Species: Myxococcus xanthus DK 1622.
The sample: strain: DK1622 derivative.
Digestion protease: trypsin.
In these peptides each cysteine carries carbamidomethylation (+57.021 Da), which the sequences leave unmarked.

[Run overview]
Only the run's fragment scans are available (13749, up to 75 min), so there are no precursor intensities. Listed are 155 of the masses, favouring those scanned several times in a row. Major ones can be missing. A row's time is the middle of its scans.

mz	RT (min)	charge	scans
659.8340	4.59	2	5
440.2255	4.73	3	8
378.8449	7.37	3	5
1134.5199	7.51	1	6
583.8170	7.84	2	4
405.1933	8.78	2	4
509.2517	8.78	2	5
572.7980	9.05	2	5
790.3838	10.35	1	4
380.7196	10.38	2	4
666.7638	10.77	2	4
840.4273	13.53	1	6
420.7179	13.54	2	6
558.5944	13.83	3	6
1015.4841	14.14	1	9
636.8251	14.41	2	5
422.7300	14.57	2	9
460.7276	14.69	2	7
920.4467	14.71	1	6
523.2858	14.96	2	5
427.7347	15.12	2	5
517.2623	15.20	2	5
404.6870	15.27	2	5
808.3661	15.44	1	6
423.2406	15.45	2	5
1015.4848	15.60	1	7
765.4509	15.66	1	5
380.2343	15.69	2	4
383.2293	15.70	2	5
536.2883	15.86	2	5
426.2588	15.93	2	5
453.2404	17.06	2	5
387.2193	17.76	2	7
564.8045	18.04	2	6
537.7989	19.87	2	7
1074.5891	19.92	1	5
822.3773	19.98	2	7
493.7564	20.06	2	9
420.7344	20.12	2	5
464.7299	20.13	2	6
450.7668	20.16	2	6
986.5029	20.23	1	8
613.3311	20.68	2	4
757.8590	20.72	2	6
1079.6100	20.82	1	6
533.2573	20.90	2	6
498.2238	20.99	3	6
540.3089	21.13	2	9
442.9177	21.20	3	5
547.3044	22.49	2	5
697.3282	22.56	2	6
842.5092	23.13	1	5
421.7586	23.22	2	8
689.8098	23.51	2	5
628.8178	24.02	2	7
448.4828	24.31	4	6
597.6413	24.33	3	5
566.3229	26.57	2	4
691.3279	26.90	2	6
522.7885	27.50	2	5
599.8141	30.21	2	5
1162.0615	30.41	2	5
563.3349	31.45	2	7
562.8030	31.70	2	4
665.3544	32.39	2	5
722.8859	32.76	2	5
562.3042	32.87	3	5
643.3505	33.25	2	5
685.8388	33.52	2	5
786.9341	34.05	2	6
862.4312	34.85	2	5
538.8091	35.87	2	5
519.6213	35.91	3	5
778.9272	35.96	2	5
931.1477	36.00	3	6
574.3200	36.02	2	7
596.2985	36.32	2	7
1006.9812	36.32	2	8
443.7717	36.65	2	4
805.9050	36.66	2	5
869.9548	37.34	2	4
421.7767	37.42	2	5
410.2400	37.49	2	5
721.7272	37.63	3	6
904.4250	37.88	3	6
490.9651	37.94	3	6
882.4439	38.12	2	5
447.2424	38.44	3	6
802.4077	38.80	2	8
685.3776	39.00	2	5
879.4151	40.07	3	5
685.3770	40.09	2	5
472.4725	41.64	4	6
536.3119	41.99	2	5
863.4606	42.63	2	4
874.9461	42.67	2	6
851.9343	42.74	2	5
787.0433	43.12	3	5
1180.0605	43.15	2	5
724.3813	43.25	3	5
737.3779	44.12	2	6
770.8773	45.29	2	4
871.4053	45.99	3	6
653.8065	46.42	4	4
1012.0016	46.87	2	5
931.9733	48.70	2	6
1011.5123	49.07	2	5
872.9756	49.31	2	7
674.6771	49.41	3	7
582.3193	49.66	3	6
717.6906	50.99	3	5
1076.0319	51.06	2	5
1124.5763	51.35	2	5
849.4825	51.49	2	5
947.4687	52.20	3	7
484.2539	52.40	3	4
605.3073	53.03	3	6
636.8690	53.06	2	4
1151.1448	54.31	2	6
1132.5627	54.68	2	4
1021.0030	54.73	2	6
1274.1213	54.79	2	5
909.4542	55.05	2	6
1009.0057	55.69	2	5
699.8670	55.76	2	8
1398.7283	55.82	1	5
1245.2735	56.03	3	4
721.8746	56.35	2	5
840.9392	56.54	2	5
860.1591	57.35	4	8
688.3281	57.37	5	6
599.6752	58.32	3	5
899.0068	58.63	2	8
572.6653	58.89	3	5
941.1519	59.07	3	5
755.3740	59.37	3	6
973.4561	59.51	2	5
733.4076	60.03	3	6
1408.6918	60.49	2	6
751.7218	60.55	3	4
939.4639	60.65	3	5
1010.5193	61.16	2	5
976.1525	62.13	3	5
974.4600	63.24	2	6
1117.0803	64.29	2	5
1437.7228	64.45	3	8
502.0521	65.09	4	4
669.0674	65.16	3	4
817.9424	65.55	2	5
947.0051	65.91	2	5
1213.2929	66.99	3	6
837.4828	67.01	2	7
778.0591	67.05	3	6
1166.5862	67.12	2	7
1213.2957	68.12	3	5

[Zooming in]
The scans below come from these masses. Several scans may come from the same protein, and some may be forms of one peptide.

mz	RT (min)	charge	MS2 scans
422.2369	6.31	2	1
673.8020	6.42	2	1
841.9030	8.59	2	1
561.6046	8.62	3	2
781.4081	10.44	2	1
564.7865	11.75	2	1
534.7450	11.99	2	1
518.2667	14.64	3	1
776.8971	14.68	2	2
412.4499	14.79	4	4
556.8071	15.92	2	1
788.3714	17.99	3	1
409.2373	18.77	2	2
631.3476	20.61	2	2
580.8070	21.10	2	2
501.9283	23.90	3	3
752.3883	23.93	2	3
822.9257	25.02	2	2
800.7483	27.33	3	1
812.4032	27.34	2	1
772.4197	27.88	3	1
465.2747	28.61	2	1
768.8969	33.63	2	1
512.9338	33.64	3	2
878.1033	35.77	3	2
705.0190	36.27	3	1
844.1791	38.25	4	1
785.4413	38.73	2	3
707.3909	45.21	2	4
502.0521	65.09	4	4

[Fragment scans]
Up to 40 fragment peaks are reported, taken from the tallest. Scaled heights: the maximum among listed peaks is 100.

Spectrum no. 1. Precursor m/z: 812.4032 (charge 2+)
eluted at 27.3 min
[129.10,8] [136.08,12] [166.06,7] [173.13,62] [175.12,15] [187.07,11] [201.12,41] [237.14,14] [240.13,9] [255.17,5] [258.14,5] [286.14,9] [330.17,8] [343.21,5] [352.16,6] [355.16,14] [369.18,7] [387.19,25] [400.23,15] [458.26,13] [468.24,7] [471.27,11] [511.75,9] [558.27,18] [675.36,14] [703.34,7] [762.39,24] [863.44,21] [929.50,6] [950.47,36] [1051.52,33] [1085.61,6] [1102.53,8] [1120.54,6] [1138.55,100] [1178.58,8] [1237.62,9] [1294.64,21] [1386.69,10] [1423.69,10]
Fragment assignments: y1 +R (175.12), y3 +PA (343.21), y4 +G (400.23), y5 +A (471.27), y7 +GF (675.36), y8 +S (762.39), y9 +T (863.44), y10 +S (950.47), y11 +T (1051.52), y12 +S (1138.55), y13 +V (1237.62), y14 +G (1294.64), y15 +E (1423.69), b2 +SI (201.12), b3 +E (330.17), b4 +G (387.19), y12-H2O (1120.54), y15-H2O++ (703.34), b4-H2O (369.18), b5-H2O (468.24), a2 (173.13), EG internal (187.07), EGV internal (286.14)
Candidate peptides:
1. SIEGVSTSTSGFAGPAR (confident, 99%)
Protein: Phage tail sheath protein (MXAN_4494, Q1D3W0)

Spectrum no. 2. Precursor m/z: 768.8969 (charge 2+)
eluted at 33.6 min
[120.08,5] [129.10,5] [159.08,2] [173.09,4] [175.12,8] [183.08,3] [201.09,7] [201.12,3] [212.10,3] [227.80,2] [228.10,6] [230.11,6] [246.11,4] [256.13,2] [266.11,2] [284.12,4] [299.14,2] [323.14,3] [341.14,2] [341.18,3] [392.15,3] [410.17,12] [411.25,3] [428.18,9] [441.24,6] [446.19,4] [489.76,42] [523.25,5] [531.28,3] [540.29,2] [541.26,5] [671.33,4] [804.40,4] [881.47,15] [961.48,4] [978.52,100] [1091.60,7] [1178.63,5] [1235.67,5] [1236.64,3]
Fragment assignments: y1 +R (175.12), y3 +VH (411.25), y4 +E (540.29), y5 +M (671.33), y7 +PI (881.47), y7++ (441.24), y8 +P (978.52), y8++ (489.76), y9 +L (1091.60), y10 +S (1178.63), b2 +EA (201.09), b5 +TGS (446.19), b2-H2O (183.08), b3-H2O (284.12), b4-H2O (341.14), b5-H2O (428.18), b6-H2O (541.26), a2 (173.09), TG internal (159.08), SL internal (201.12), ATG-H2O internal (212.10), TGS-H2O internal (228.10), ATG internal (230.11), TGS internal (246.11)
Candidate peptides:
1. EATGSLPPIMEVHR (confident, 99%)
Protein: Lipoprotein (MXAN_5848, Q1D038)

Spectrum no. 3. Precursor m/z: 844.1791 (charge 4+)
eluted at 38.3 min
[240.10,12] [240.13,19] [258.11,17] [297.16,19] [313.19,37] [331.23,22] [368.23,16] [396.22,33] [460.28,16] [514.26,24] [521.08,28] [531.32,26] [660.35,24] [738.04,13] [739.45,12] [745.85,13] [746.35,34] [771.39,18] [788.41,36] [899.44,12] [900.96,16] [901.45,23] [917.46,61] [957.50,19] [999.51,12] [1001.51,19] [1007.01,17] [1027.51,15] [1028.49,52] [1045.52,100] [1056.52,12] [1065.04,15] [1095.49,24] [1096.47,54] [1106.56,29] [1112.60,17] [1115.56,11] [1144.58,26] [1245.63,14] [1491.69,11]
Fragment assignments: y3 +LAK (331.23), y4 +E (460.28), y5 +A (531.32), y6 +E (660.35), y7 +Q (788.41), y8 +E (917.46), y9 +Q (1045.52), y10 +V (1144.58), y11 +T (1245.63), b3 +AQL (313.19), b9 (999.51), b10 +L (1112.60), b16++ (900.96), b17++ +L (957.50), b19++ +SQ (1065.04), b20++ +T (1115.56), y7-NH3 (771.39), y8-H2O (899.44), y9-H2O (1027.51), y9-NH3 (1028.49), y9-H2O++ (514.26), b19-NH3++ (1056.52), b20-H2O++ (1106.56), EQ-H2O internal (240.10), EQ internal (258.11), b16++ M+1 (901.45)
Candidate peptides:
1. AQLATEKEQLSSEKEQLSQTVQEQEAELAK (probable, 90%)
Protein: Chemotaxis MotB protein (MXAN_7037, Q1CWS3)

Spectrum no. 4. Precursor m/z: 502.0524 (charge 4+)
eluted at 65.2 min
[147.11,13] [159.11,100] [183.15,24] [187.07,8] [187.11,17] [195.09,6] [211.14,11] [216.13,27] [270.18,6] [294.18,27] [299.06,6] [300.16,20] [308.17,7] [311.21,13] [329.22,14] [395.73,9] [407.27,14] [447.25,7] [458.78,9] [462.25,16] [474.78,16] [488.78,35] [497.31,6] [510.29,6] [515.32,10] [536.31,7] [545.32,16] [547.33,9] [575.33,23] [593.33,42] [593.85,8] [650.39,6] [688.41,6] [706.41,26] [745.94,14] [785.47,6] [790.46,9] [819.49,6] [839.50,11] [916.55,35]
Fragment assignments: y1 +K (147.11), y2 +F (294.18), y3 +L (407.27), y4 +E (536.31), y5 +G (593.33), y6 +I (706.41), y7 +I (819.49), y8 +P (916.55), y8++ (458.78), y14++ (745.94), b2 +SV (187.11), b5 +SKL (515.32), b9 (839.50), b10++ +H (488.78), b11++ +I (545.32), b12++ +P (593.85), b13++ +I (650.39), b5-H2O (497.31), a2 (159.11), LP-CO internal (183.15), GE internal (187.07), GH internal (195.09), LP internal (211.14), SK internal (216.13), IGE internal (300.16), LGH internal (308.17), SKL-H2O internal (311.21), SKL internal (329.22), PGLGH internal (462.25), PIIGE internal (510.29), PGLGHI internal (575.33)
Candidate peptides:
1. SVSKLPGLGHIPIIGELFK (confident, 99%)
Protein: Protein transporter, outer bacterial membrane secretin (Secretin) family (MXAN_3106, Q1D7R4)

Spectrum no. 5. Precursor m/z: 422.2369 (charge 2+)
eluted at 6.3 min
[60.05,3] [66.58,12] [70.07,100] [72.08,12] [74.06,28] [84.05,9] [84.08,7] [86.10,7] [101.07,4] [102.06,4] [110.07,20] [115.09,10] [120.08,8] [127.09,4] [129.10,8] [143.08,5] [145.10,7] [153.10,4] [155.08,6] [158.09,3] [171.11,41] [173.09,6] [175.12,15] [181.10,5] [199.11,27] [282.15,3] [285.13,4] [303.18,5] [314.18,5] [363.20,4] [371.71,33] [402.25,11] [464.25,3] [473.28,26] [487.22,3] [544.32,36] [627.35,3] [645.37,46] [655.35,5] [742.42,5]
Fragment assignments: y1 +R (175.12), y2 +Q (303.18), y3 +V (402.25), y4 +A (473.28), y5 +A (544.32), y6 +T (645.37), y7 +P (742.42), y7++ (371.71), b2 +TP (199.11), y1-NH3 (158.09), y6-H2O (627.35), y6-H2O++ (314.18), y7-NH3++ (363.20), b2-H2O (181.10), b3-H2O (282.15), a1 (74.06), a2 (171.11), AA-CO internal (115.09), AA internal (143.08), TA-CO internal (145.10), TA-H2O internal (155.08), TA internal (173.09), imm P (70.07), imm V (72.08), imm Q-NH3 (84.05), imm Q (101.07)
Candidate peptides:
1. TPTAAVQR (confident, 99%)
Protein: Chemotaxis MotB protein (MXAN_7037, Q1CWS3)

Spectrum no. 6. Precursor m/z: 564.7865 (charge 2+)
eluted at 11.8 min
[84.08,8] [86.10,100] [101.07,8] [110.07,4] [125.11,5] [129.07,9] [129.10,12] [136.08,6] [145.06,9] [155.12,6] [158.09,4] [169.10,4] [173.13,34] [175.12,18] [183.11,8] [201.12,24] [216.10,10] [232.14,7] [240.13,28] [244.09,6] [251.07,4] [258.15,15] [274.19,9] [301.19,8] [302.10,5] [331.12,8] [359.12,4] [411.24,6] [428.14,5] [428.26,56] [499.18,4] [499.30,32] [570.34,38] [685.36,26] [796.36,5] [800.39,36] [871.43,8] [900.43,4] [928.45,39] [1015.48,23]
Fragment assignments: y1 +R (175.12), y2 +G (232.14), y4 +PV (428.26), y5 +A (499.30), y6 +A (570.34), y7 +D (685.36), y8 +D (800.39), y9 +A (871.43), y10 +G (928.45), y11 +S (1015.48), b2 +LS (201.12), b3 +G (258.15), y1-NH3 (158.09), y4-NH3 (411.24), b2-H2O (183.11), b3-H2O (240.13), a2 (173.13), GA-CO internal (101.07), GA internal (129.07), SG internal (145.06), AP internal (169.10), SGA internal (216.10), GAD internal (244.09), ADD internal (302.10), SGAD internal (331.12), GADD internal (359.12), imm L/I (86.10)
Candidate peptides:
1. LSGADDAAPVGR (confident, 99%)
Protein: Phage tail sheath protein (MXAN_4494, Q1D3W0)

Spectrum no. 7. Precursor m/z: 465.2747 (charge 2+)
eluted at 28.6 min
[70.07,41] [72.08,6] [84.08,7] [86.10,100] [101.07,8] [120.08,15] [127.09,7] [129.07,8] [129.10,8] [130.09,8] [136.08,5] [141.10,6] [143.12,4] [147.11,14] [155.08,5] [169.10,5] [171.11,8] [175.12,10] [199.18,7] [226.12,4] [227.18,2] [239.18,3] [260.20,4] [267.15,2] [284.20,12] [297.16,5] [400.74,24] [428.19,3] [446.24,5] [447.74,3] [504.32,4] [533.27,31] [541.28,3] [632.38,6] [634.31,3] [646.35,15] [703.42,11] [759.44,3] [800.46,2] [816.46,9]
Fragment assignments: y1 +R (175.12), y4 +AAE (446.24), y5 +S (533.27), y6 +I (646.35), y7 +L (759.44), y8 +G (816.46), b2 +LG (171.11), b3 +L (284.20), a2 (143.12), LI-CO internal (199.18), LI internal (227.18), imm L/I (86.10)
Candidate peptides:
1. LGLISAAER (confident, 99%)
Protein: Phage tail sheath protein (MXAN_4494, Q1D3W0)

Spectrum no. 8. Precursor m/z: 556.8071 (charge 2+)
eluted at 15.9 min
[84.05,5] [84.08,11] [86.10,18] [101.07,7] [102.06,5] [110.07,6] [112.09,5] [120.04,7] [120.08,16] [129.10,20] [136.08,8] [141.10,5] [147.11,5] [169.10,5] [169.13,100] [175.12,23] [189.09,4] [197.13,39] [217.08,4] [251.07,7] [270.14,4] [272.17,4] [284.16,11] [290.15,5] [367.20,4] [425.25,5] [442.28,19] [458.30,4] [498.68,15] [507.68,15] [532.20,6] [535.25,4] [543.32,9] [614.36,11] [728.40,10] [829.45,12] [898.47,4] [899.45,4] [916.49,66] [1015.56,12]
Fragment assignments: y1 +R (175.12), y4 +PLG (442.28), y5 +T (543.32), y6 +A (614.36), y7 +N (728.40), y8 +T (829.45), y9 +S (916.49), y10 +V (1015.56), b2 +PV (197.13), b3 +S (284.16), y4-NH3 (425.25), y9-H2O (898.47), y9-NH3 (899.45), b4-H2O (367.20), a2 (169.13), ST internal (189.09), ATP internal (270.14), imm L/I (86.10), imm R-NH3 (112.09)
Candidate peptides:
1. PVSTNATPLGR (confident, 99%)
Protein: Chemotaxis MotB protein (MXAN_7037, Q1CWS3)

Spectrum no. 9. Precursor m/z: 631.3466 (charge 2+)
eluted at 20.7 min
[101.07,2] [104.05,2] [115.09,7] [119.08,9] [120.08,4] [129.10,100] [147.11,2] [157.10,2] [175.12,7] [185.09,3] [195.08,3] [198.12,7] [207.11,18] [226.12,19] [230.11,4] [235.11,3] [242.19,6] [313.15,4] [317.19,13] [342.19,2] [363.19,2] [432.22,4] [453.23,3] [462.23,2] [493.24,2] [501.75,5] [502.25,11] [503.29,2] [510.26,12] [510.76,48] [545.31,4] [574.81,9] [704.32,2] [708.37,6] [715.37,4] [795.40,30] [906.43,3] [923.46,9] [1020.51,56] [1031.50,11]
Fragment assignments: y1 +R (175.12), y3 +AA (317.19), y4 +D (432.22), y5 +L (545.31), y6 +Y (708.37), y7 +S (795.40), y8 +Q (923.46), y8++ (462.23), y9 +P (1020.51), y9++ (510.76), y10++ +K (574.81), b2 +IK (242.19), y8-NH3 (906.43), y8-H2O++ (453.23), y9-H2O++ (501.75), y9-NH3++ (502.25), PQ-CO internal (198.12), PQ internal (226.12), PQS internal (313.15), imm Q (101.07)
Candidate peptides:
1. IKPQSYLDAAR (confident, 99%)
Protein: Lipoprotein (MXAN_5848, Q1D038)

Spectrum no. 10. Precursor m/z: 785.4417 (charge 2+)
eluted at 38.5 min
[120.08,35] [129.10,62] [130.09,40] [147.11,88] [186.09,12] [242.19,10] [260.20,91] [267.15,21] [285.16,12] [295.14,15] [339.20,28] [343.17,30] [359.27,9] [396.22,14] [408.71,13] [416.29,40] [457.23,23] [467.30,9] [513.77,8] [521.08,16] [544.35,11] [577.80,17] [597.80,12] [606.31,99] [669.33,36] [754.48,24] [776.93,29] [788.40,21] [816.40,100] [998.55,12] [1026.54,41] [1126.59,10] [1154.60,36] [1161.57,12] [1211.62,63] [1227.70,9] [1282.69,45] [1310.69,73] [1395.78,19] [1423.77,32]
Fragment assignments: y1 +K (147.11), y2 +I (260.20), y3 +V (359.27), y4 +G (416.29), y5 +Q (544.35), y7 +PL (754.48), y11 (1227.70), b3 +RGE (343.17), b6 +PTQ (669.33), b7 +F (816.40), b7++ (408.71), b8++ +P (457.23), b9 +L (1026.54), b9++ (513.77), b10 +Q (1154.60), b10++ (577.80), b11 +G (1211.62), b11++ (606.31), b12 +V (1310.69), b13 +I (1423.77), y1-H2O (129.10), y1-NH3 (130.09), y2-H2O (242.19), b11-NH3++ (597.80), a7 (788.40), a9 (998.55), a12 (1282.69), a13 (1395.78), prec-NH3++ (776.93), QG internal (186.09), QGV internal (285.16), PLQ internal (339.20), PLQG internal (396.22), imm F (120.08)
Candidate peptides:
1. RGEPTQFPLQGVIK (confident, 99%)
Protein: Peptidyl-prolyl cis-trans isomerase (MXAN_7110, Q1CWK0)

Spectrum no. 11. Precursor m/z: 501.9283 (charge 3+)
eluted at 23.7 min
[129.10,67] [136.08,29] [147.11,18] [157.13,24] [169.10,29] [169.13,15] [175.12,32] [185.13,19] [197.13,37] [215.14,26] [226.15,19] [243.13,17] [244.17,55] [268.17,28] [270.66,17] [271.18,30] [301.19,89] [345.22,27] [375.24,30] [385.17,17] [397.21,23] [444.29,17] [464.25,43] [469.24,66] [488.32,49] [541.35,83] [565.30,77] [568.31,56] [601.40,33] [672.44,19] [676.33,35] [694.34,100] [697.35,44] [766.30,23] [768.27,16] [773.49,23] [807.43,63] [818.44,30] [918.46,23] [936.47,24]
Fragment assignments: y1 +K (147.11), y2 +P (244.17), y3 +G (301.19), y4 +Y (464.25), y5 +T (565.30), y6 +E (694.34), y7 +L (807.43), y8 +E (936.47), b5 (469.24), b6 +V (568.31), b7 +E (697.35), y1-H2O (129.10), y2-H2O (226.15), y6-H2O (676.33), y8-H2O (918.46), b8-NH3++ (397.21), PA internal (169.10), EL-CO internal (215.14), EL internal (243.13), PAV internal (268.17), imm Y (136.08)
Candidate peptides:
1. GDKPAVELETYGPK (confident, 99%)
Protein: Peptidyl-prolyl cis-trans isomerase (MXAN_7110, Q1CWK0)

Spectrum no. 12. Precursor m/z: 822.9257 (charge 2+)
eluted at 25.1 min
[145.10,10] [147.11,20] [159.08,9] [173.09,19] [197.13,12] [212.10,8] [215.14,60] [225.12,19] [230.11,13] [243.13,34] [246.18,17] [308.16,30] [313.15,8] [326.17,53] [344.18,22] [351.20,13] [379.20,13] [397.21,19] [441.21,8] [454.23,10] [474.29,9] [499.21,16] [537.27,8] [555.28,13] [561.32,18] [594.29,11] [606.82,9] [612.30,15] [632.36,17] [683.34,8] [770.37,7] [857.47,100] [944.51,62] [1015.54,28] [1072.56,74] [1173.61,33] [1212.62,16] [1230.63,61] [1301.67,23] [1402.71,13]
Fragment assignments: y1 +K (147.11), y2 +V (246.18), y4 +DI (474.29), y5 +S (561.32), y6 +A (632.36), y8 +PQ (857.47), y9 +S (944.51), y10 +A (1015.54), y11 +G (1072.56), y12 +T (1173.61), y13 +G (1230.63), y14 +A (1301.67), y15 +T (1402.71), b2 +EL (243.13), b3 +T (344.18), y13-H2O (1212.62), y13-H2O++ (606.82), b2-H2O (225.12), b3-H2O (326.17), b4-H2O (397.21), b5-H2O (454.23), b6-H2O (555.28), b7-H2O (612.30), b8-H2O (683.34), b9-H2O (770.37), a2 (215.14), TA-CO internal (145.10), GT internal (159.08), TA internal (173.09), TAG-H2O internal (212.10), TAG internal (230.11), SPQ internal (313.15), PQASD internal (499.21)
Candidate peptides:
1. ELTAGTGASPQASDIVK (confident, 99%)
Protein: Peptidyl-prolyl cis-trans isomerase (MXAN_7110, Q1CWK0)

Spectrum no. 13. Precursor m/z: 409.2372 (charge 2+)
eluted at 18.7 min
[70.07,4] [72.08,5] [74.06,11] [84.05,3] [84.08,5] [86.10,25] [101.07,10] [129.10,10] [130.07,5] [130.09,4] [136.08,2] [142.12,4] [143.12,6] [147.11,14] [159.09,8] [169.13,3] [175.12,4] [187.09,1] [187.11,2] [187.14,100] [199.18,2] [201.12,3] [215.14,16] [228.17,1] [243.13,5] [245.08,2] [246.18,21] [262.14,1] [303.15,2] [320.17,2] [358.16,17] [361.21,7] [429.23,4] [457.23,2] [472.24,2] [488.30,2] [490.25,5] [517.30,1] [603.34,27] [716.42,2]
Fragment assignments: y1 +K (147.11), y2 +V (246.18), y3 +D (361.21), y4 +E (490.25), y5 +I (603.34), y6 +I (716.42), b2 +TI (215.14), y1-H2O (129.10), y1-NH3 (130.09), y2-H2O (228.17), y4-H2O (472.24), a1 (74.06), a2 (187.14), IE internal (243.13), ED internal (245.08), IED internal (358.16), IEDV internal (457.23), imm V (72.08), imm E-H2O (84.05), imm K-NH3 (84.08), imm L/I (86.10)
Candidate peptides:
1. TIIEDVK (confident, 99%)
Protein: Protein transporter, outer bacterial membrane secretin (Secretin) family (MXAN_3106, Q1D7R4)

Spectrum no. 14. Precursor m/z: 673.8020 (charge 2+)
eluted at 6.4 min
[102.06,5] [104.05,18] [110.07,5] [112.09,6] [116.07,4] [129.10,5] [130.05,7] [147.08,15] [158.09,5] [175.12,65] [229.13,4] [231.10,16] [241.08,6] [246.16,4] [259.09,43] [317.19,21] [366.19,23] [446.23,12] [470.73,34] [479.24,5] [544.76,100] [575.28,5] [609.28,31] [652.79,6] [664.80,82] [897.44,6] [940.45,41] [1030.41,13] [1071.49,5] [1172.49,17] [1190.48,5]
Fragment assignments: y1 +R (175.12), y2 +A (246.16), y3 +A (317.19), y4 +E (446.23), y5 +E (575.28), y6++ +R (366.19), y8++ +PE (479.24), y9++ +M (544.76), y10++ +E (609.28), b2 +EE (259.09), b8 (1030.41), b10 +AA (1172.49), y1-NH3 (158.09), y2-NH3 (229.13), y8-NH3 (940.45), y8-NH3++ (470.73), y9-NH3 (1071.49), b2-H2O (241.08), a1 (102.06), a2 (231.10), prec-H2O++ (664.80), imm M (104.05), imm R-NH3 (112.09)
Candidate peptides:
1. EEMPEREEAAR (confident, 99%)
Protein: Lipoprotein (MXAN_5848, Q1D038)

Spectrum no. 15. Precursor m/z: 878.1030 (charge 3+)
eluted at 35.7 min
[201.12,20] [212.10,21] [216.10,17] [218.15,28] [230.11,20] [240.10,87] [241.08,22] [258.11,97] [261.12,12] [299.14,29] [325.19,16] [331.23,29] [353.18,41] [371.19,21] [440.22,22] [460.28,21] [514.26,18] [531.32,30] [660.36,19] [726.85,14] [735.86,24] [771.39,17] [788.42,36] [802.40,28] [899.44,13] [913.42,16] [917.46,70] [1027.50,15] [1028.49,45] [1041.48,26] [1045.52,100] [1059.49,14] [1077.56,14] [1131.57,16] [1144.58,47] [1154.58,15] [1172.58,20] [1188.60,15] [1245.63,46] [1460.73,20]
Relative to scan 3, this peptide measures about 741.40 Da lighter. The peaks in common include that scan's y4, y5, y6, y7, y8, y9, y10 and y11. Moved by the same mass: that scan's b9 to 258.11 (b2 here), b10 to 371.19 (b3 here).
Fragment assignments: y2 +AK (218.15), y3 +L (331.23), y4 +E (460.28), y5 +A (531.32), y6 +E (660.36), y7 +Q (788.42), y8 +E (917.46), y9 +Q (1045.52), y10 +V (1144.58), y11 +T (1245.63), y13 +SQ (1460.73), b2 +EQ (258.11), b3 +L (371.19), b7 (802.40), b9 +EQ (1059.49), b10 +L (1172.58), y2-NH3 (201.12), y7-NH3 (771.39), y8-H2O (899.44), y9-H2O (1027.50), y9-NH3 (1028.49), y9-H2O++ (514.26), b2-H2O (240.10), b2-NH3 (241.08), b3-H2O (353.18), b4-H2O (440.22), b8-H2O (913.42), b9-H2O (1041.48), b13-H2O++ (735.86), a2 (230.11), SQ internal (216.10)
Candidate peptides:
1. EQLSSEKEQLSQTVQEQEAELAK (confident, 99%)
Protein: Chemotaxis MotB protein (MXAN_7037, Q1CWS3)

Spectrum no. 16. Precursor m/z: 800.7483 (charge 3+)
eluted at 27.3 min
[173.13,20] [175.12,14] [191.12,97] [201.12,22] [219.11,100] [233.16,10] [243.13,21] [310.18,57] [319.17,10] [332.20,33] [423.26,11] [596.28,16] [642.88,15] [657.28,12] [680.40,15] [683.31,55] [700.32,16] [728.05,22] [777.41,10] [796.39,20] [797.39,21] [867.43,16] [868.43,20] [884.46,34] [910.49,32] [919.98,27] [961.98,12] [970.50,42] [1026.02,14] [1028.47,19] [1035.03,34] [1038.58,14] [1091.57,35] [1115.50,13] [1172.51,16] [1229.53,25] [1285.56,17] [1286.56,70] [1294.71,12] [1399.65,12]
Fragment assignments: y2 +YK (310.18), y3 +I (423.26), y6 +SGL (680.40), y8 +TE (910.49), y9 +K (1038.58), y12 +GAQ (1294.71), y16++ (884.46), y17++ +A (919.98), y18++ +T (970.50), y19++ +E (1035.03), y20++ +L (1091.57), y20+++ (728.05), b2 +AF (219.11), b3 +L (332.20), y18-NH3++ (961.98), y19-H2O++ (1026.02), a2 (191.12), LE internal (243.13)
Candidate peptides:
1. AFLETASKEEGAQKTESGLIYK (confident, 99%)
Protein: Peptidyl-prolyl cis-trans isomerase (MXAN_7110, Q1CWK0)

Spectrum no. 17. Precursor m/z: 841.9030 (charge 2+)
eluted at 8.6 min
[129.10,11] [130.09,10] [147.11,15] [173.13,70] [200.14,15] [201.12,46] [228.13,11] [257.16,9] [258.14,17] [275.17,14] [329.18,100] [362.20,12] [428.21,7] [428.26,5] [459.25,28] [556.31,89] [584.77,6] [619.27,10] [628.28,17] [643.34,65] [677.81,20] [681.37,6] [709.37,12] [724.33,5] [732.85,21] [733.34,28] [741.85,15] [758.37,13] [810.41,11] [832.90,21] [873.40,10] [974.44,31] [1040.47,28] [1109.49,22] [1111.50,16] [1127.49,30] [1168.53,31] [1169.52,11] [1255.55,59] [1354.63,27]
Fragment assignments: y1 +K (147.11), y2 +Q (275.17), y3 +S (362.20), y4 +P (459.25), y5 +P (556.31), y6 +S (643.34), y7 +D (758.37), y8 +D (873.40), y9 +T (974.44), y10 +H (1111.50), y11 +G (1168.53), y11++ (584.77), y12 +S (1255.55), y12++ (628.28), y13 +V (1354.63), y13++ (677.81), y14++ +Q (741.85), b2 +SI (201.12), b3 +Q (329.18), b4 +V (428.26), b7 +SGH (709.37), b8 +T (810.41), b10 +DD (1040.47), b11 +S (1127.49), y1-H2O (129.10), y1-NH3 (130.09), y2-H2O (257.16), y2-NH3 (258.14), y12-H2O++ (619.27), y14-H2O++ (732.85), y14-NH3++ (733.34), b11-H2O (1109.49), a2 (173.13), a7 (681.37), prec-H2O++ (832.90), QV-CO internal (200.14), QV internal (228.13)
Candidate peptides:
1. SIQVSGHTDDSPPSQK (confident, 99%)
Protein: Chemotaxis MotB protein (MXAN_7037, Q1CWS3)

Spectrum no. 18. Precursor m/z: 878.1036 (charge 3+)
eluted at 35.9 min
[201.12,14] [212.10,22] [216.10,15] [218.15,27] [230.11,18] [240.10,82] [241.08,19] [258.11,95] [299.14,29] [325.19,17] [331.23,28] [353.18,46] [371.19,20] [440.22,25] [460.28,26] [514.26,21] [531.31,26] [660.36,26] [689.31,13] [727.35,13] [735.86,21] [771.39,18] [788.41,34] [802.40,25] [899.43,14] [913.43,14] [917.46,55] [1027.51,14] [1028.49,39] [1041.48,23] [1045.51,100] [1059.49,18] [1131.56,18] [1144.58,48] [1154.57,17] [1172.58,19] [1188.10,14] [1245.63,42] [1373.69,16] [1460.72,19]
The same precursor as scan 15 and at about the same time. Shared peaks include that scan's y5, y6, y7, y8, y9, y10, y11 and y13.
Fragment assignments: y2 +AK (218.15), y3 +L (331.23), y4 +E (460.28), y5 +A (531.31), y6 +E (660.36), y7 +Q (788.41), y8 +E (917.46), y9 +Q (1045.51), y10 +V (1144.58), y11 +T (1245.63), y12 +Q (1373.69), y13 +S (1460.72), y20++ (1131.56), y21++ +L (1188.10), b2 +EQ (258.11), b3 +L (371.19), b7 (802.40), b9 +EQ (1059.49), b10 +L (1172.58), y2-NH3 (201.12), y7-NH3 (771.39), y9-H2O (1027.51), y9-NH3 (1028.49), y9-H2O++ (514.26), b2-H2O (240.10), b2-NH3 (241.08), b3-H2O (353.18), b4-H2O (440.22), b8-H2O (913.43), b9-H2O (1041.48), b10-H2O (1154.57), b13-H2O++ (735.86), a2 (230.11), SQ internal (216.10)
Candidate peptides:
1. EQLSSEKEQLSQTVQEQEAELAK (confident, 99%)
Protein: Chemotaxis MotB protein (MXAN_7037, Q1CWS3)

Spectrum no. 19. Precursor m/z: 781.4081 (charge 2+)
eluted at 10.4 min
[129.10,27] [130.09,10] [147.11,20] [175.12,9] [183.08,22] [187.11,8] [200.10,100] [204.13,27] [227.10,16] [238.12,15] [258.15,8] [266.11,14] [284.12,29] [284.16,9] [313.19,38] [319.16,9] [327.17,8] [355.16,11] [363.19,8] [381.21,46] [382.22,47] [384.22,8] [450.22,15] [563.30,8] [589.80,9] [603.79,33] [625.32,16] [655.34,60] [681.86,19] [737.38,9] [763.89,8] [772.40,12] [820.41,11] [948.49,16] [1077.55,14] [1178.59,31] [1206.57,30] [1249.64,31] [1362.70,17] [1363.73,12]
Fragment assignments: y1 +K (147.11), y3 +SE (363.19), y4 +S (450.22), y5 +L (563.30), y7 +EQ (820.41), y8 +K (948.49), y9 +E (1077.55), y10 +T (1178.59), y10++ (589.80), y11 +A (1249.64), y11++ (625.32), y12 +L (1362.70), y12++ (681.86), b2 +AQ (200.10), b3 +L (313.19), b4 +A (384.22), y1-H2O (129.10), y1-NH3 (130.09), y2-H2O (258.15), y13-NH3++ (737.38), b2-NH3 (183.08), prec-H2O++ (772.40)
Candidate peptides:
1. AQLATEKEQLSSEK (confident, 99%)
Protein: Chemotaxis MotB protein (MXAN_7037, Q1CWS3)

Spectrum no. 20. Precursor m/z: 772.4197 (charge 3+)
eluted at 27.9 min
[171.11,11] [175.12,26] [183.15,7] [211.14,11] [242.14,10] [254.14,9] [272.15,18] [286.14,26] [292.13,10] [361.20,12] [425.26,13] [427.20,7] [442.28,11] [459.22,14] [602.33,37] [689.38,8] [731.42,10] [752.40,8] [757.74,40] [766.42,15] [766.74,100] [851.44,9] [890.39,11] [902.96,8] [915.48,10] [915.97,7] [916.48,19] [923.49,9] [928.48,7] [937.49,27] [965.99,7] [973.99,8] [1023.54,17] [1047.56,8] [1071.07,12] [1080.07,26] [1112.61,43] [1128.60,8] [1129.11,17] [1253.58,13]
Fragment assignments: y1 +R (175.12), y4 +PLG (442.28), y11 (1112.61), y17++ (902.96), y19++ +AA (973.99), y20++ +V (1023.54), y21++ +L (1080.07), b7 (731.42), b11++ (602.33), b16++ (851.44), b18++ +AT (937.49), b21++ +PLG (1071.07), b18-H2O++ (928.48), prec-H2O+++ (766.42), prec-NH3+++ (766.74), VA internal (171.11), PL-CO internal (183.15), PL internal (211.14), AGY internal (292.13)
Candidate peptides:
1. RLVAAGYGQMRPVSTNATPLGR (confident, 99%)
Protein: Chemotaxis MotB protein (MXAN_7037, Q1CWS3)

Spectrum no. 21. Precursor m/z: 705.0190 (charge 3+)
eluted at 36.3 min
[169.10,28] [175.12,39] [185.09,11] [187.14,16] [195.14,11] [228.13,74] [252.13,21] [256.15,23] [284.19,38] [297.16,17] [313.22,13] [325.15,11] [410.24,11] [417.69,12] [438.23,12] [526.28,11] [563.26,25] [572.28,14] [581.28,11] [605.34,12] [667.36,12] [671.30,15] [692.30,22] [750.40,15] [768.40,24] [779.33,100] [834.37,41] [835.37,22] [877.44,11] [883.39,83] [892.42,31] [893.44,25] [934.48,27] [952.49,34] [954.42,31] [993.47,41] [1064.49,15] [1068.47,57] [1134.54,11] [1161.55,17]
Fragment assignments: y1 +R (175.12), y4 +QME (563.26), y5 +E (692.30), y6 +S (779.33), y7 +L (892.42), y8 +T (993.47), y9 +A (1064.49), y10 +P (1161.55), y10++ (581.28), b6 (667.36), b7 +T (768.40), b9 +PS (952.49), y10-H2O++ (572.28), b7-H2O (750.40), b9-H2O (934.48), PA internal (169.10), PS internal (185.09), PGHVLT internal (605.34)
Candidate peptides:
1. YPGHVLTPSPATLSEQMER (confident, 99%)
Protein: Phage tail sheath protein (MXAN_4494, Q1D3W0)

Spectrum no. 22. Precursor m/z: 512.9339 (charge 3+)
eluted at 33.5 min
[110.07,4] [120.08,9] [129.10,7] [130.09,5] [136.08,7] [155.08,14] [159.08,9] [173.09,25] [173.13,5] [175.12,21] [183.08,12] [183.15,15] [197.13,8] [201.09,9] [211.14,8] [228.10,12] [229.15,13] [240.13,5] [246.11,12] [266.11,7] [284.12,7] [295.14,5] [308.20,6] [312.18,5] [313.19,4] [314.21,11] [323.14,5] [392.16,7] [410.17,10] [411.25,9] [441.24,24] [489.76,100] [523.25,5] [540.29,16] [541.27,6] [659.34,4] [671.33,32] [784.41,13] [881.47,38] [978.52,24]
The same neutral mass as scan 2, at another charge and at about the same time. Shared peaks include that scan's y1, y3, y4, y5, y7, y7++, y8 and y8++.
Fragment assignments: y1 +R (175.12), y2 +H (312.18), y3 +V (411.25), y4 +E (540.29), y5 +M (671.33), y6 +I (784.41), y7 +P (881.47), y7++ (441.24), y8 +P (978.52), y8++ (489.76), b2 +EA (201.09), b2-H2O (183.08), b3-H2O (284.12), b6-H2O (541.27), a2 (173.09), TG internal (159.08), LP-CO internal (183.15), LP internal (211.14), TGS-H2O internal (228.10), TGS internal (246.11), LPP internal (308.20), imm H (110.07)
Candidate peptides:
1. EATGSLPPIMEVHR (confident, 99%)
Protein: Lipoprotein (MXAN_5848, Q1D038)

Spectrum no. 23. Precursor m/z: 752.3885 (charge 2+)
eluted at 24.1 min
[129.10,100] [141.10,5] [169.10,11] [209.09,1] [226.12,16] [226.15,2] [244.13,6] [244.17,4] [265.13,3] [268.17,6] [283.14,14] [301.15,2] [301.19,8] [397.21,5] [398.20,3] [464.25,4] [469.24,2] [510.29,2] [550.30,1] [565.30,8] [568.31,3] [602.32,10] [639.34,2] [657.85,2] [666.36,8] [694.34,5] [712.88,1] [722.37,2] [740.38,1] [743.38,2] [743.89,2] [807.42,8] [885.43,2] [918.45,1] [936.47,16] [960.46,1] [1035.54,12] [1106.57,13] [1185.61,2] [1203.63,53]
Same neutral mass as scan 11, in a different charge state and at about the same time. The peaks in common include that scan's b6, y2, y3, y4, y5, y6, y7 and y8.
Fragment assignments: y2 +PK (244.17), y3 +G (301.19), y4 +Y (464.25), y5 +T (565.30), y6 +E (694.34), y7 +L (807.42), y8 +E (936.47), y9 +V (1035.54), y10 +A (1106.57), y11 +P (1203.63), y11++ (602.32), y12++ +K (666.36), b3 +GDK (301.15), b4 +P (398.20), b5 +A (469.24), b6 +V (568.31), y1-H2O (129.10), y8-H2O (918.45), y11-H2O (1185.61), y12-NH3++ (657.85), b3-H2O (283.14), b6-H2O (550.30), b8-NH3++ (397.21), prec-H2O++ (743.38), PA-CO internal (141.10), PA internal (169.10), DK internal (244.13), PAV internal (268.17), PAVEL internal (510.29), PAVELE internal (639.34)
Candidate peptides:
1. GDKPAVELETYGPK (confident, 99%)
Protein: Peptidyl-prolyl cis-trans isomerase (MXAN_7110, Q1CWK0)

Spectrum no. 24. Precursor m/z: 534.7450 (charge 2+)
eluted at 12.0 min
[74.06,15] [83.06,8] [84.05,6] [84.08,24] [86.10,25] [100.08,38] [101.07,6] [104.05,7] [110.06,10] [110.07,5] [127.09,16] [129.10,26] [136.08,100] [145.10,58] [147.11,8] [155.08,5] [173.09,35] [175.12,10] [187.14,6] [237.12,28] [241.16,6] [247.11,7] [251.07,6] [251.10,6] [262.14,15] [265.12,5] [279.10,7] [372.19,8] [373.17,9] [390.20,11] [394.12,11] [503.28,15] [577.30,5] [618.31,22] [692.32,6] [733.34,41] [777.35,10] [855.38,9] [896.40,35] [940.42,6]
Fragment assignments: y1 +K (147.11), y2 +D (262.14), y3 +Q (390.20), y4 +L (503.28), y5 +D (618.31), y6 +D (733.34), y7 +Y (896.40), b2 +AT (173.09), y1-H2O (129.10), y3-H2O (372.19), y3-NH3 (373.17), b2-H2O (155.08), a2 (145.10), TY-CO internal (237.12), TY-H2O internal (247.11), YD-CO internal (251.10), TY internal (265.12), YD internal (279.10), YDD internal (394.12), imm T (74.06), imm Q-NH3 (84.05), imm K-NH3 (84.08), imm L/I (86.10), imm Q (101.07), imm Y (136.08)
Candidate peptides:
1. ATYDDLQDK (confident, 99%)
Protein: Chemotaxis MotB protein (MXAN_7037, Q1CWS3)

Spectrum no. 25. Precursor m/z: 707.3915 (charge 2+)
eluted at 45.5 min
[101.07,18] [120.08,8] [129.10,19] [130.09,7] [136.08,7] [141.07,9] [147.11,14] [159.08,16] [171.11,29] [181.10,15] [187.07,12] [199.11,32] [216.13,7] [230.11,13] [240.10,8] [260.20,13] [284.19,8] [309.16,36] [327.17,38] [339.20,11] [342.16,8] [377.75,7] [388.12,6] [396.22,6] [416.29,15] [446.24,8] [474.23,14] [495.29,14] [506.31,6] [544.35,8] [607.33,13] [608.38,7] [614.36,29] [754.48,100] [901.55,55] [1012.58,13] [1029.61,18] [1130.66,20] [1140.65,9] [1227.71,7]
Relative to scan 10, this peptide measures about 156.10 Da lighter. Recurring here: scan 10's y1, y2, y4, y5, y7 and y11. Shifted by that mass: that scan's b3 to 187.07 (b2 here).
Fragment assignments: y1 +K (147.11), y2 +I (260.20), y4 +GV (416.29), y5 +Q (544.35), y7 +PL (754.48), y7++ (377.75), y8 +F (901.55), y9 +Q (1029.61), y10 +T (1130.66), y11 +P (1227.71), y11++ (614.36), b2 +GE (187.07), y1-H2O (129.10), y1-NH3 (130.09), y9-NH3 (1012.58), a2 (159.08), PT-CO internal (171.11), PT-H2O internal (181.10), PT internal (199.11), TQ internal (230.11), PTQ-H2O internal (309.16), PTQ internal (327.17), PLQ internal (339.20), PLQG internal (396.22), PTQF internal (474.23), PLQGV internal (495.29), PLQGVI internal (608.38), imm Q (101.07), imm F (120.08)
Candidate peptides:
1. GEPTQFPLQGVIK (confident, 99%)
Protein: Peptidyl-prolyl cis-trans isomerase (MXAN_7110, Q1CWK0)

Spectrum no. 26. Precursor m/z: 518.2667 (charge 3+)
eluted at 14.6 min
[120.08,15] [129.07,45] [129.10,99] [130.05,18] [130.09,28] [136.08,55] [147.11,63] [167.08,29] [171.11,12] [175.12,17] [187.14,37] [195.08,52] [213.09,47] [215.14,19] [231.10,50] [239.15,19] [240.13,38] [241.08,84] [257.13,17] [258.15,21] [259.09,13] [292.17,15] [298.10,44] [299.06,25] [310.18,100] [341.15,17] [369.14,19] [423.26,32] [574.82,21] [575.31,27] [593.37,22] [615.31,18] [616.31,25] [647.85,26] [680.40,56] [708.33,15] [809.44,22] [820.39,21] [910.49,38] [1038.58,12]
Against scan 16, this peptide measures about 847.44 Da lighter. The peaks in common include that scan's y2, y3, y6, y8 and y9.
Fragment assignments: y1 +K (147.11), y2 +Y (310.18), y3 +I (423.26), y5 +GL (593.37), y6 +S (680.40), y7 +E (809.44), y8 +T (910.49), y9 +K (1038.58), y12++ +GAQ (647.85), b2 +EE (259.09), y1-H2O (129.10), y1-NH3 (130.09), y2-H2O (292.17), y10-H2O++ (574.82), y10-NH3++ (575.31), b2-H2O (241.08), b3-H2O (298.10), b4-H2O (369.14), a2 (231.10), GA internal (129.07), GL internal (171.11), SGL-H2O internal (240.13), GAQ internal (257.13), SGL internal (258.15), imm Y (136.08)
Candidate peptides:
1. EEGAQKTESGLIYK (confident, 99%)
Protein: Peptidyl-prolyl cis-trans isomerase (MXAN_7110, Q1CWK0)

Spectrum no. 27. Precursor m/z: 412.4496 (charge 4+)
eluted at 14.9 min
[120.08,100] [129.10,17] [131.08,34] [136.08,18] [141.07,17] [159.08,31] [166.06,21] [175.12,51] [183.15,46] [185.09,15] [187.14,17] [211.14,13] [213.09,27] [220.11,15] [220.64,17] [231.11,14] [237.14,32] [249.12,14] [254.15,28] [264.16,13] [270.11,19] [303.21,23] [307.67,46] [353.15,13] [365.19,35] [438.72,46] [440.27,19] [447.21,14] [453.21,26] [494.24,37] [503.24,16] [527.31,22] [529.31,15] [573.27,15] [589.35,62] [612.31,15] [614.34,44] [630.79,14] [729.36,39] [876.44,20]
Fragment assignments: y1 +R (175.12), y2 +K (303.21), y3 +H (440.27), y3++ (220.64), y4 +S (527.31), y4++ (264.16), y5 +S (614.34), y5++ (307.67), y6 +D (729.36), y6++ (365.19), y7 +F (876.44), y7++ (438.72), y8++ +E (503.24), b2 +GT (159.08), y8-H2O++ (494.24), y10-H2O++ (573.27), y11-H2O++ (630.79), b2-H2O (141.07), b3-H2O (254.15), a2 (131.08), LP-CO internal (183.15), PD-CO internal (185.09), LP internal (211.14), PD internal (213.09), PDG internal (270.11), imm F (120.08)
Candidate peptides:
1. GTLPDGTEFDSSHKR (confident, 99%)
Protein: Peptidyl-prolyl cis-trans isomerase (MXAN_7110, Q1CWK0)

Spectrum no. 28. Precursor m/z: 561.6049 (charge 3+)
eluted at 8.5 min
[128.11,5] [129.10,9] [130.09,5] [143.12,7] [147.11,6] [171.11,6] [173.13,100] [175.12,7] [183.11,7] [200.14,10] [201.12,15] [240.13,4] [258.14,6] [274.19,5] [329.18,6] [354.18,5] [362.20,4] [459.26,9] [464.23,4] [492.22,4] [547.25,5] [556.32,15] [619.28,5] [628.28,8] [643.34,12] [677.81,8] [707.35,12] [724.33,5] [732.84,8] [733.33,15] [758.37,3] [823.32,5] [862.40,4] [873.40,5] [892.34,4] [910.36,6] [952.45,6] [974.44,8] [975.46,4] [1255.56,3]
The same neutral mass as scan 17, at another charge and at about the same time. Recurring here: that scan's y4, y6, y7, y8, y9, y12, y12++ and y13++.
Fragment assignments: y1 +K (147.11), y3 +SQ (362.20), y4 +P (459.26), y6 +SP (643.34), y7 +D (758.37), y8 +D (873.40), y9 +T (974.44), y12 +SGH (1255.56), y12++ (628.28), y13++ +V (677.81), b2 +SI (201.12), b3 +Q (329.18), y1-H2O (129.10), y1-NH3 (130.09), y2-NH3 (258.14), y10-H2O++ (547.25), y12-H2O++ (619.28), y14-H2O++ (732.84), y14-NH3++ (733.33), b2-H2O (183.11), a2 (173.13)
Candidate peptides:
1. SIQVSGHTDDSPPSQK (confident, 99%)
Protein: Chemotaxis MotB protein (MXAN_7037, Q1CWS3)

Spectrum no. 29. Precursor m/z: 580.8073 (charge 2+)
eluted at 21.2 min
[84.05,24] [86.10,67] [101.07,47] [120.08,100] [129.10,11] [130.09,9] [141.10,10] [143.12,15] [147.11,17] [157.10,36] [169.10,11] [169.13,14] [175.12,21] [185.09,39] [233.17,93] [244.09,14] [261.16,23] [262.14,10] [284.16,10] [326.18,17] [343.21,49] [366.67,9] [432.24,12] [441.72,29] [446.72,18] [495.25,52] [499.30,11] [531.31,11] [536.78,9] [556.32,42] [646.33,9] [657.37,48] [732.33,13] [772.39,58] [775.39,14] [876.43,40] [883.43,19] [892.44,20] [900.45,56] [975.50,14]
Fragment assignments: y1 +R (175.12), y3 +PA (343.21), y5 +GV (499.30), y6 +G (556.32), y7 +T (657.37), y8 +D (772.39), y9 +Q (900.45), b2 +FL (261.16), y3-NH3 (326.18), y9-NH3 (883.43), y9-H2O++ (441.72), a2 (233.17), GV-CO internal (129.10), PA-CO internal (141.10), GV internal (157.10), PA internal (169.10), QD internal (244.09), imm Q-NH3 (84.05), imm L/I (86.10), imm Q (101.07), imm F (120.08)
Candidate peptides:
1. FLQDTGGVPAR (confident, 99%)
Protein: Chemotaxis MotB protein (MXAN_7037, Q1CWS3)

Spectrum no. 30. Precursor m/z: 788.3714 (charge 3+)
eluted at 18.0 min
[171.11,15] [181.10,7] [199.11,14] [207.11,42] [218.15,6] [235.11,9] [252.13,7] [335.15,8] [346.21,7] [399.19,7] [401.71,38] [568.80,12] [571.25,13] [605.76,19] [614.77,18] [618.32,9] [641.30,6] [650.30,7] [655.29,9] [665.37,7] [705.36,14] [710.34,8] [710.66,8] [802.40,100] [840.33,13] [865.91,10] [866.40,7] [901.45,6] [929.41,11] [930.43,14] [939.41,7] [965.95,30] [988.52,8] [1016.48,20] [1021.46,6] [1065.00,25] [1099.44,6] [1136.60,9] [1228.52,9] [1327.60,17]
Fragment assignments: y2 +AK (218.15), y4 +GA (346.21), y7 +SGQ (618.32), y8 +S (705.36), y9 +P (802.40), y9++ (401.71), y11 +SV (988.52), y17++ (865.91), y18++ +E (930.43), y19++ +A (965.95), y20++ +T (1016.48), y21++ +P (1065.00), y21+++ (710.34), b2 +AY (235.11), a2 (207.11), PT-CO internal (171.11), PT-H2O internal (181.10), PT internal (199.11), PTAE internal (399.19)
Candidate peptides:
1. AYPTAEMDRQPDSVPSSGQGAAK (confident, 99%)
Protein: Lipoprotein (MXAN_5848, Q1D038)

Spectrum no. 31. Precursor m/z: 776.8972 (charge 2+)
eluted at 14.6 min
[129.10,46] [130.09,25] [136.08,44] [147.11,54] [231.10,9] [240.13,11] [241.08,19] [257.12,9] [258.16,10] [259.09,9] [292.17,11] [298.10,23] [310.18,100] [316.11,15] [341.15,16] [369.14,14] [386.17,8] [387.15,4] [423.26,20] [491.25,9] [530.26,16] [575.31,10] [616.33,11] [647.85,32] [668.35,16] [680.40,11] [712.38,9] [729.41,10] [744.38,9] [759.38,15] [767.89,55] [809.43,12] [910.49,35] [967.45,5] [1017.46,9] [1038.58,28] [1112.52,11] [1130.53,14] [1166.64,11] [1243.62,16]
Same neutral mass as scan 26, at another charge and at about the same time. Recurring here: scan 26's y1, y2, y3, y6, y7, y8, y9 and y12++.
Fragment assignments: y1 +K (147.11), y2 +Y (310.18), y3 +I (423.26), y6 +SGL (680.40), y7 +E (809.43), y8 +T (910.49), y9 +K (1038.58), y10 +Q (1166.64), y12++ +GA (647.85), y13++ +E (712.38), b2 +EE (259.09), b3 +G (316.11), b4 +A (387.15), b10 (1017.46), b11 +L (1130.53), b12 +I (1243.62), y1-H2O (129.10), y1-NH3 (130.09), y2-H2O (292.17), y10-NH3++ (575.31), b2-H2O (241.08), b3-H2O (298.10), b4-H2O (369.14), b11-H2O (1112.52), a2 (231.10), prec-H2O++ (767.89), GAQ internal (257.12), EGAQ internal (386.17), imm Y (136.08)
Candidate peptides:
1. EEGAQKTESGLIYK (confident, 99%)
Protein: Peptidyl-prolyl cis-trans isomerase (MXAN_7110, Q1CWK0)

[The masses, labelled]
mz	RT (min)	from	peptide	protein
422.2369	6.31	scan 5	TPTAAVQR	Chemotaxis MotB protein (Q1CWS3)
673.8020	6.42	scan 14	EEMPEREEAAR	Lipoprotein (Q1D038)
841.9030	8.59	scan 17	SIQVSGHTDDSPPSQK	Chemotaxis MotB protein (Q1CWS3)
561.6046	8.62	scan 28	SIQVSGHTDDSPPSQK	Chemotaxis MotB protein (Q1CWS3)
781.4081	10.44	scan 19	AQLATEKEQLSSEK	Chemotaxis MotB protein (Q1CWS3)
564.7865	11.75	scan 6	LSGADDAAPVGR	Phage tail sheath protein (Q1D3W0)
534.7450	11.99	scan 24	ATYDDLQDK	Chemotaxis MotB protein (Q1CWS3)
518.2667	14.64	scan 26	EEGAQKTESGLIYK	Peptidyl-prolyl cis-trans isomerase (Q1CWK0)
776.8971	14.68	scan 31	EEGAQKTESGLIYK	Peptidyl-prolyl cis-trans isomerase (Q1CWK0)
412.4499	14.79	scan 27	GTLPDGTEFDSSHKR	Peptidyl-prolyl cis-trans isomerase (Q1CWK0)
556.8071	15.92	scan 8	PVSTNATPLGR	Chemotaxis MotB protein (Q1CWS3)
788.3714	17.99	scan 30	AYPTAEMDRQPDSVPSSGQGAAK	Lipoprotein (Q1D038)
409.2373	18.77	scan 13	TIIEDVK	Protein transporter, outer bacterial membrane secretin (Secretin) family (Q1D7R4)
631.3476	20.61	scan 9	IKPQSYLDAAR	Lipoprotein (Q1D038)
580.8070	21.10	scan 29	FLQDTGGVPAR	Chemotaxis MotB protein (Q1CWS3)
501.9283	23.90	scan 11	GDKPAVELETYGPK	Peptidyl-prolyl cis-trans isomerase (Q1CWK0)
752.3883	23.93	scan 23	GDKPAVELETYGPK	Peptidyl-prolyl cis-trans isomerase (Q1CWK0)
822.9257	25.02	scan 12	ELTAGTGASPQASDIVK	Peptidyl-prolyl cis-trans isomerase (Q1CWK0)
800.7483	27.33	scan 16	AFLETASKEEGAQKTESGLIYK	Peptidyl-prolyl cis-trans isomerase (Q1CWK0)
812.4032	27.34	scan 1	SIEGVSTSTSGFAGPAR	Phage tail sheath protein (Q1D3W0)
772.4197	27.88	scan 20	RLVAAGYGQMRPVSTNATPLGR	Chemotaxis MotB protein (Q1CWS3)
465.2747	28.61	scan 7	LGLISAAER	Phage tail sheath protein (Q1D3W0)
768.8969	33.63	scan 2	EATGSLPPIMEVHR	Lipoprotein (Q1D038)
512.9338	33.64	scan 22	EATGSLPPIMEVHR	Lipoprotein (Q1D038)
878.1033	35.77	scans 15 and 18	EQLSSEKEQLSQTVQEQEAELAK	Chemotaxis MotB protein (Q1CWS3)
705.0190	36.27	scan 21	YPGHVLTPSPATLSEQMER	Phage tail sheath protein (Q1D3W0)
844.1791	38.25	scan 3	AQLATEKEQLSSEKEQLSQTVQEQEAELAK	Chemotaxis MotB protein (Q1CWS3)
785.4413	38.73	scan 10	RGEPTQFPLQGVIK	Peptidyl-prolyl cis-trans isomerase (Q1CWK0)
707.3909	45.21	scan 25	GEPTQFPLQGVIK	Peptidyl-prolyl cis-trans isomerase (Q1CWK0)
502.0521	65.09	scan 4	SVSKLPGLGHIPIIGELFK	Protein transporter, outer bacterial membrane secretin (Secretin) family (Q1D7R4)

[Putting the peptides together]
- Scans 1, 6, 7 and 21: 4 peptides of Phage tail sheath protein (MXAN_4494, Q1D3W0). These scans cover residues 24-40, 268-279, 452-470 and 542-550 of its 794 residues.
- Scans 2, 9, 14, 22 and 30: 4 peptides of Lipoprotein (MXAN_5848, Q1D038). These scans cover residues 104-117, 173-183 and 243-276 of its 287 residues.
- Scans 3, 5, 8, 15, 17, 18, 19, 20, 24, 28 and 29: 9 peptides of Chemotaxis MotB protein (MXAN_7037, Q1CWS3). These scans cover residues 83-112, 115-123, 181-196, 218-250 and 269-276 of its 295 residues.
- Scans 4 and 13: 2 peptides of Protein transporter, outer bacterial membrane secretin (Secretin) family (MXAN_3106, Q1D7R4). These scans cover residues 413-431 and 460-466 of its 482 residues.
- Scans 10, 11, 12, 16, 23, 25, 26, 27 and 31: 7 peptides of Peptidyl-prolyl cis-trans isomerase (MXAN_7110, Q1CWK0). These scans cover residues 81-94, 116-154 and 159-186 of its 259 residues.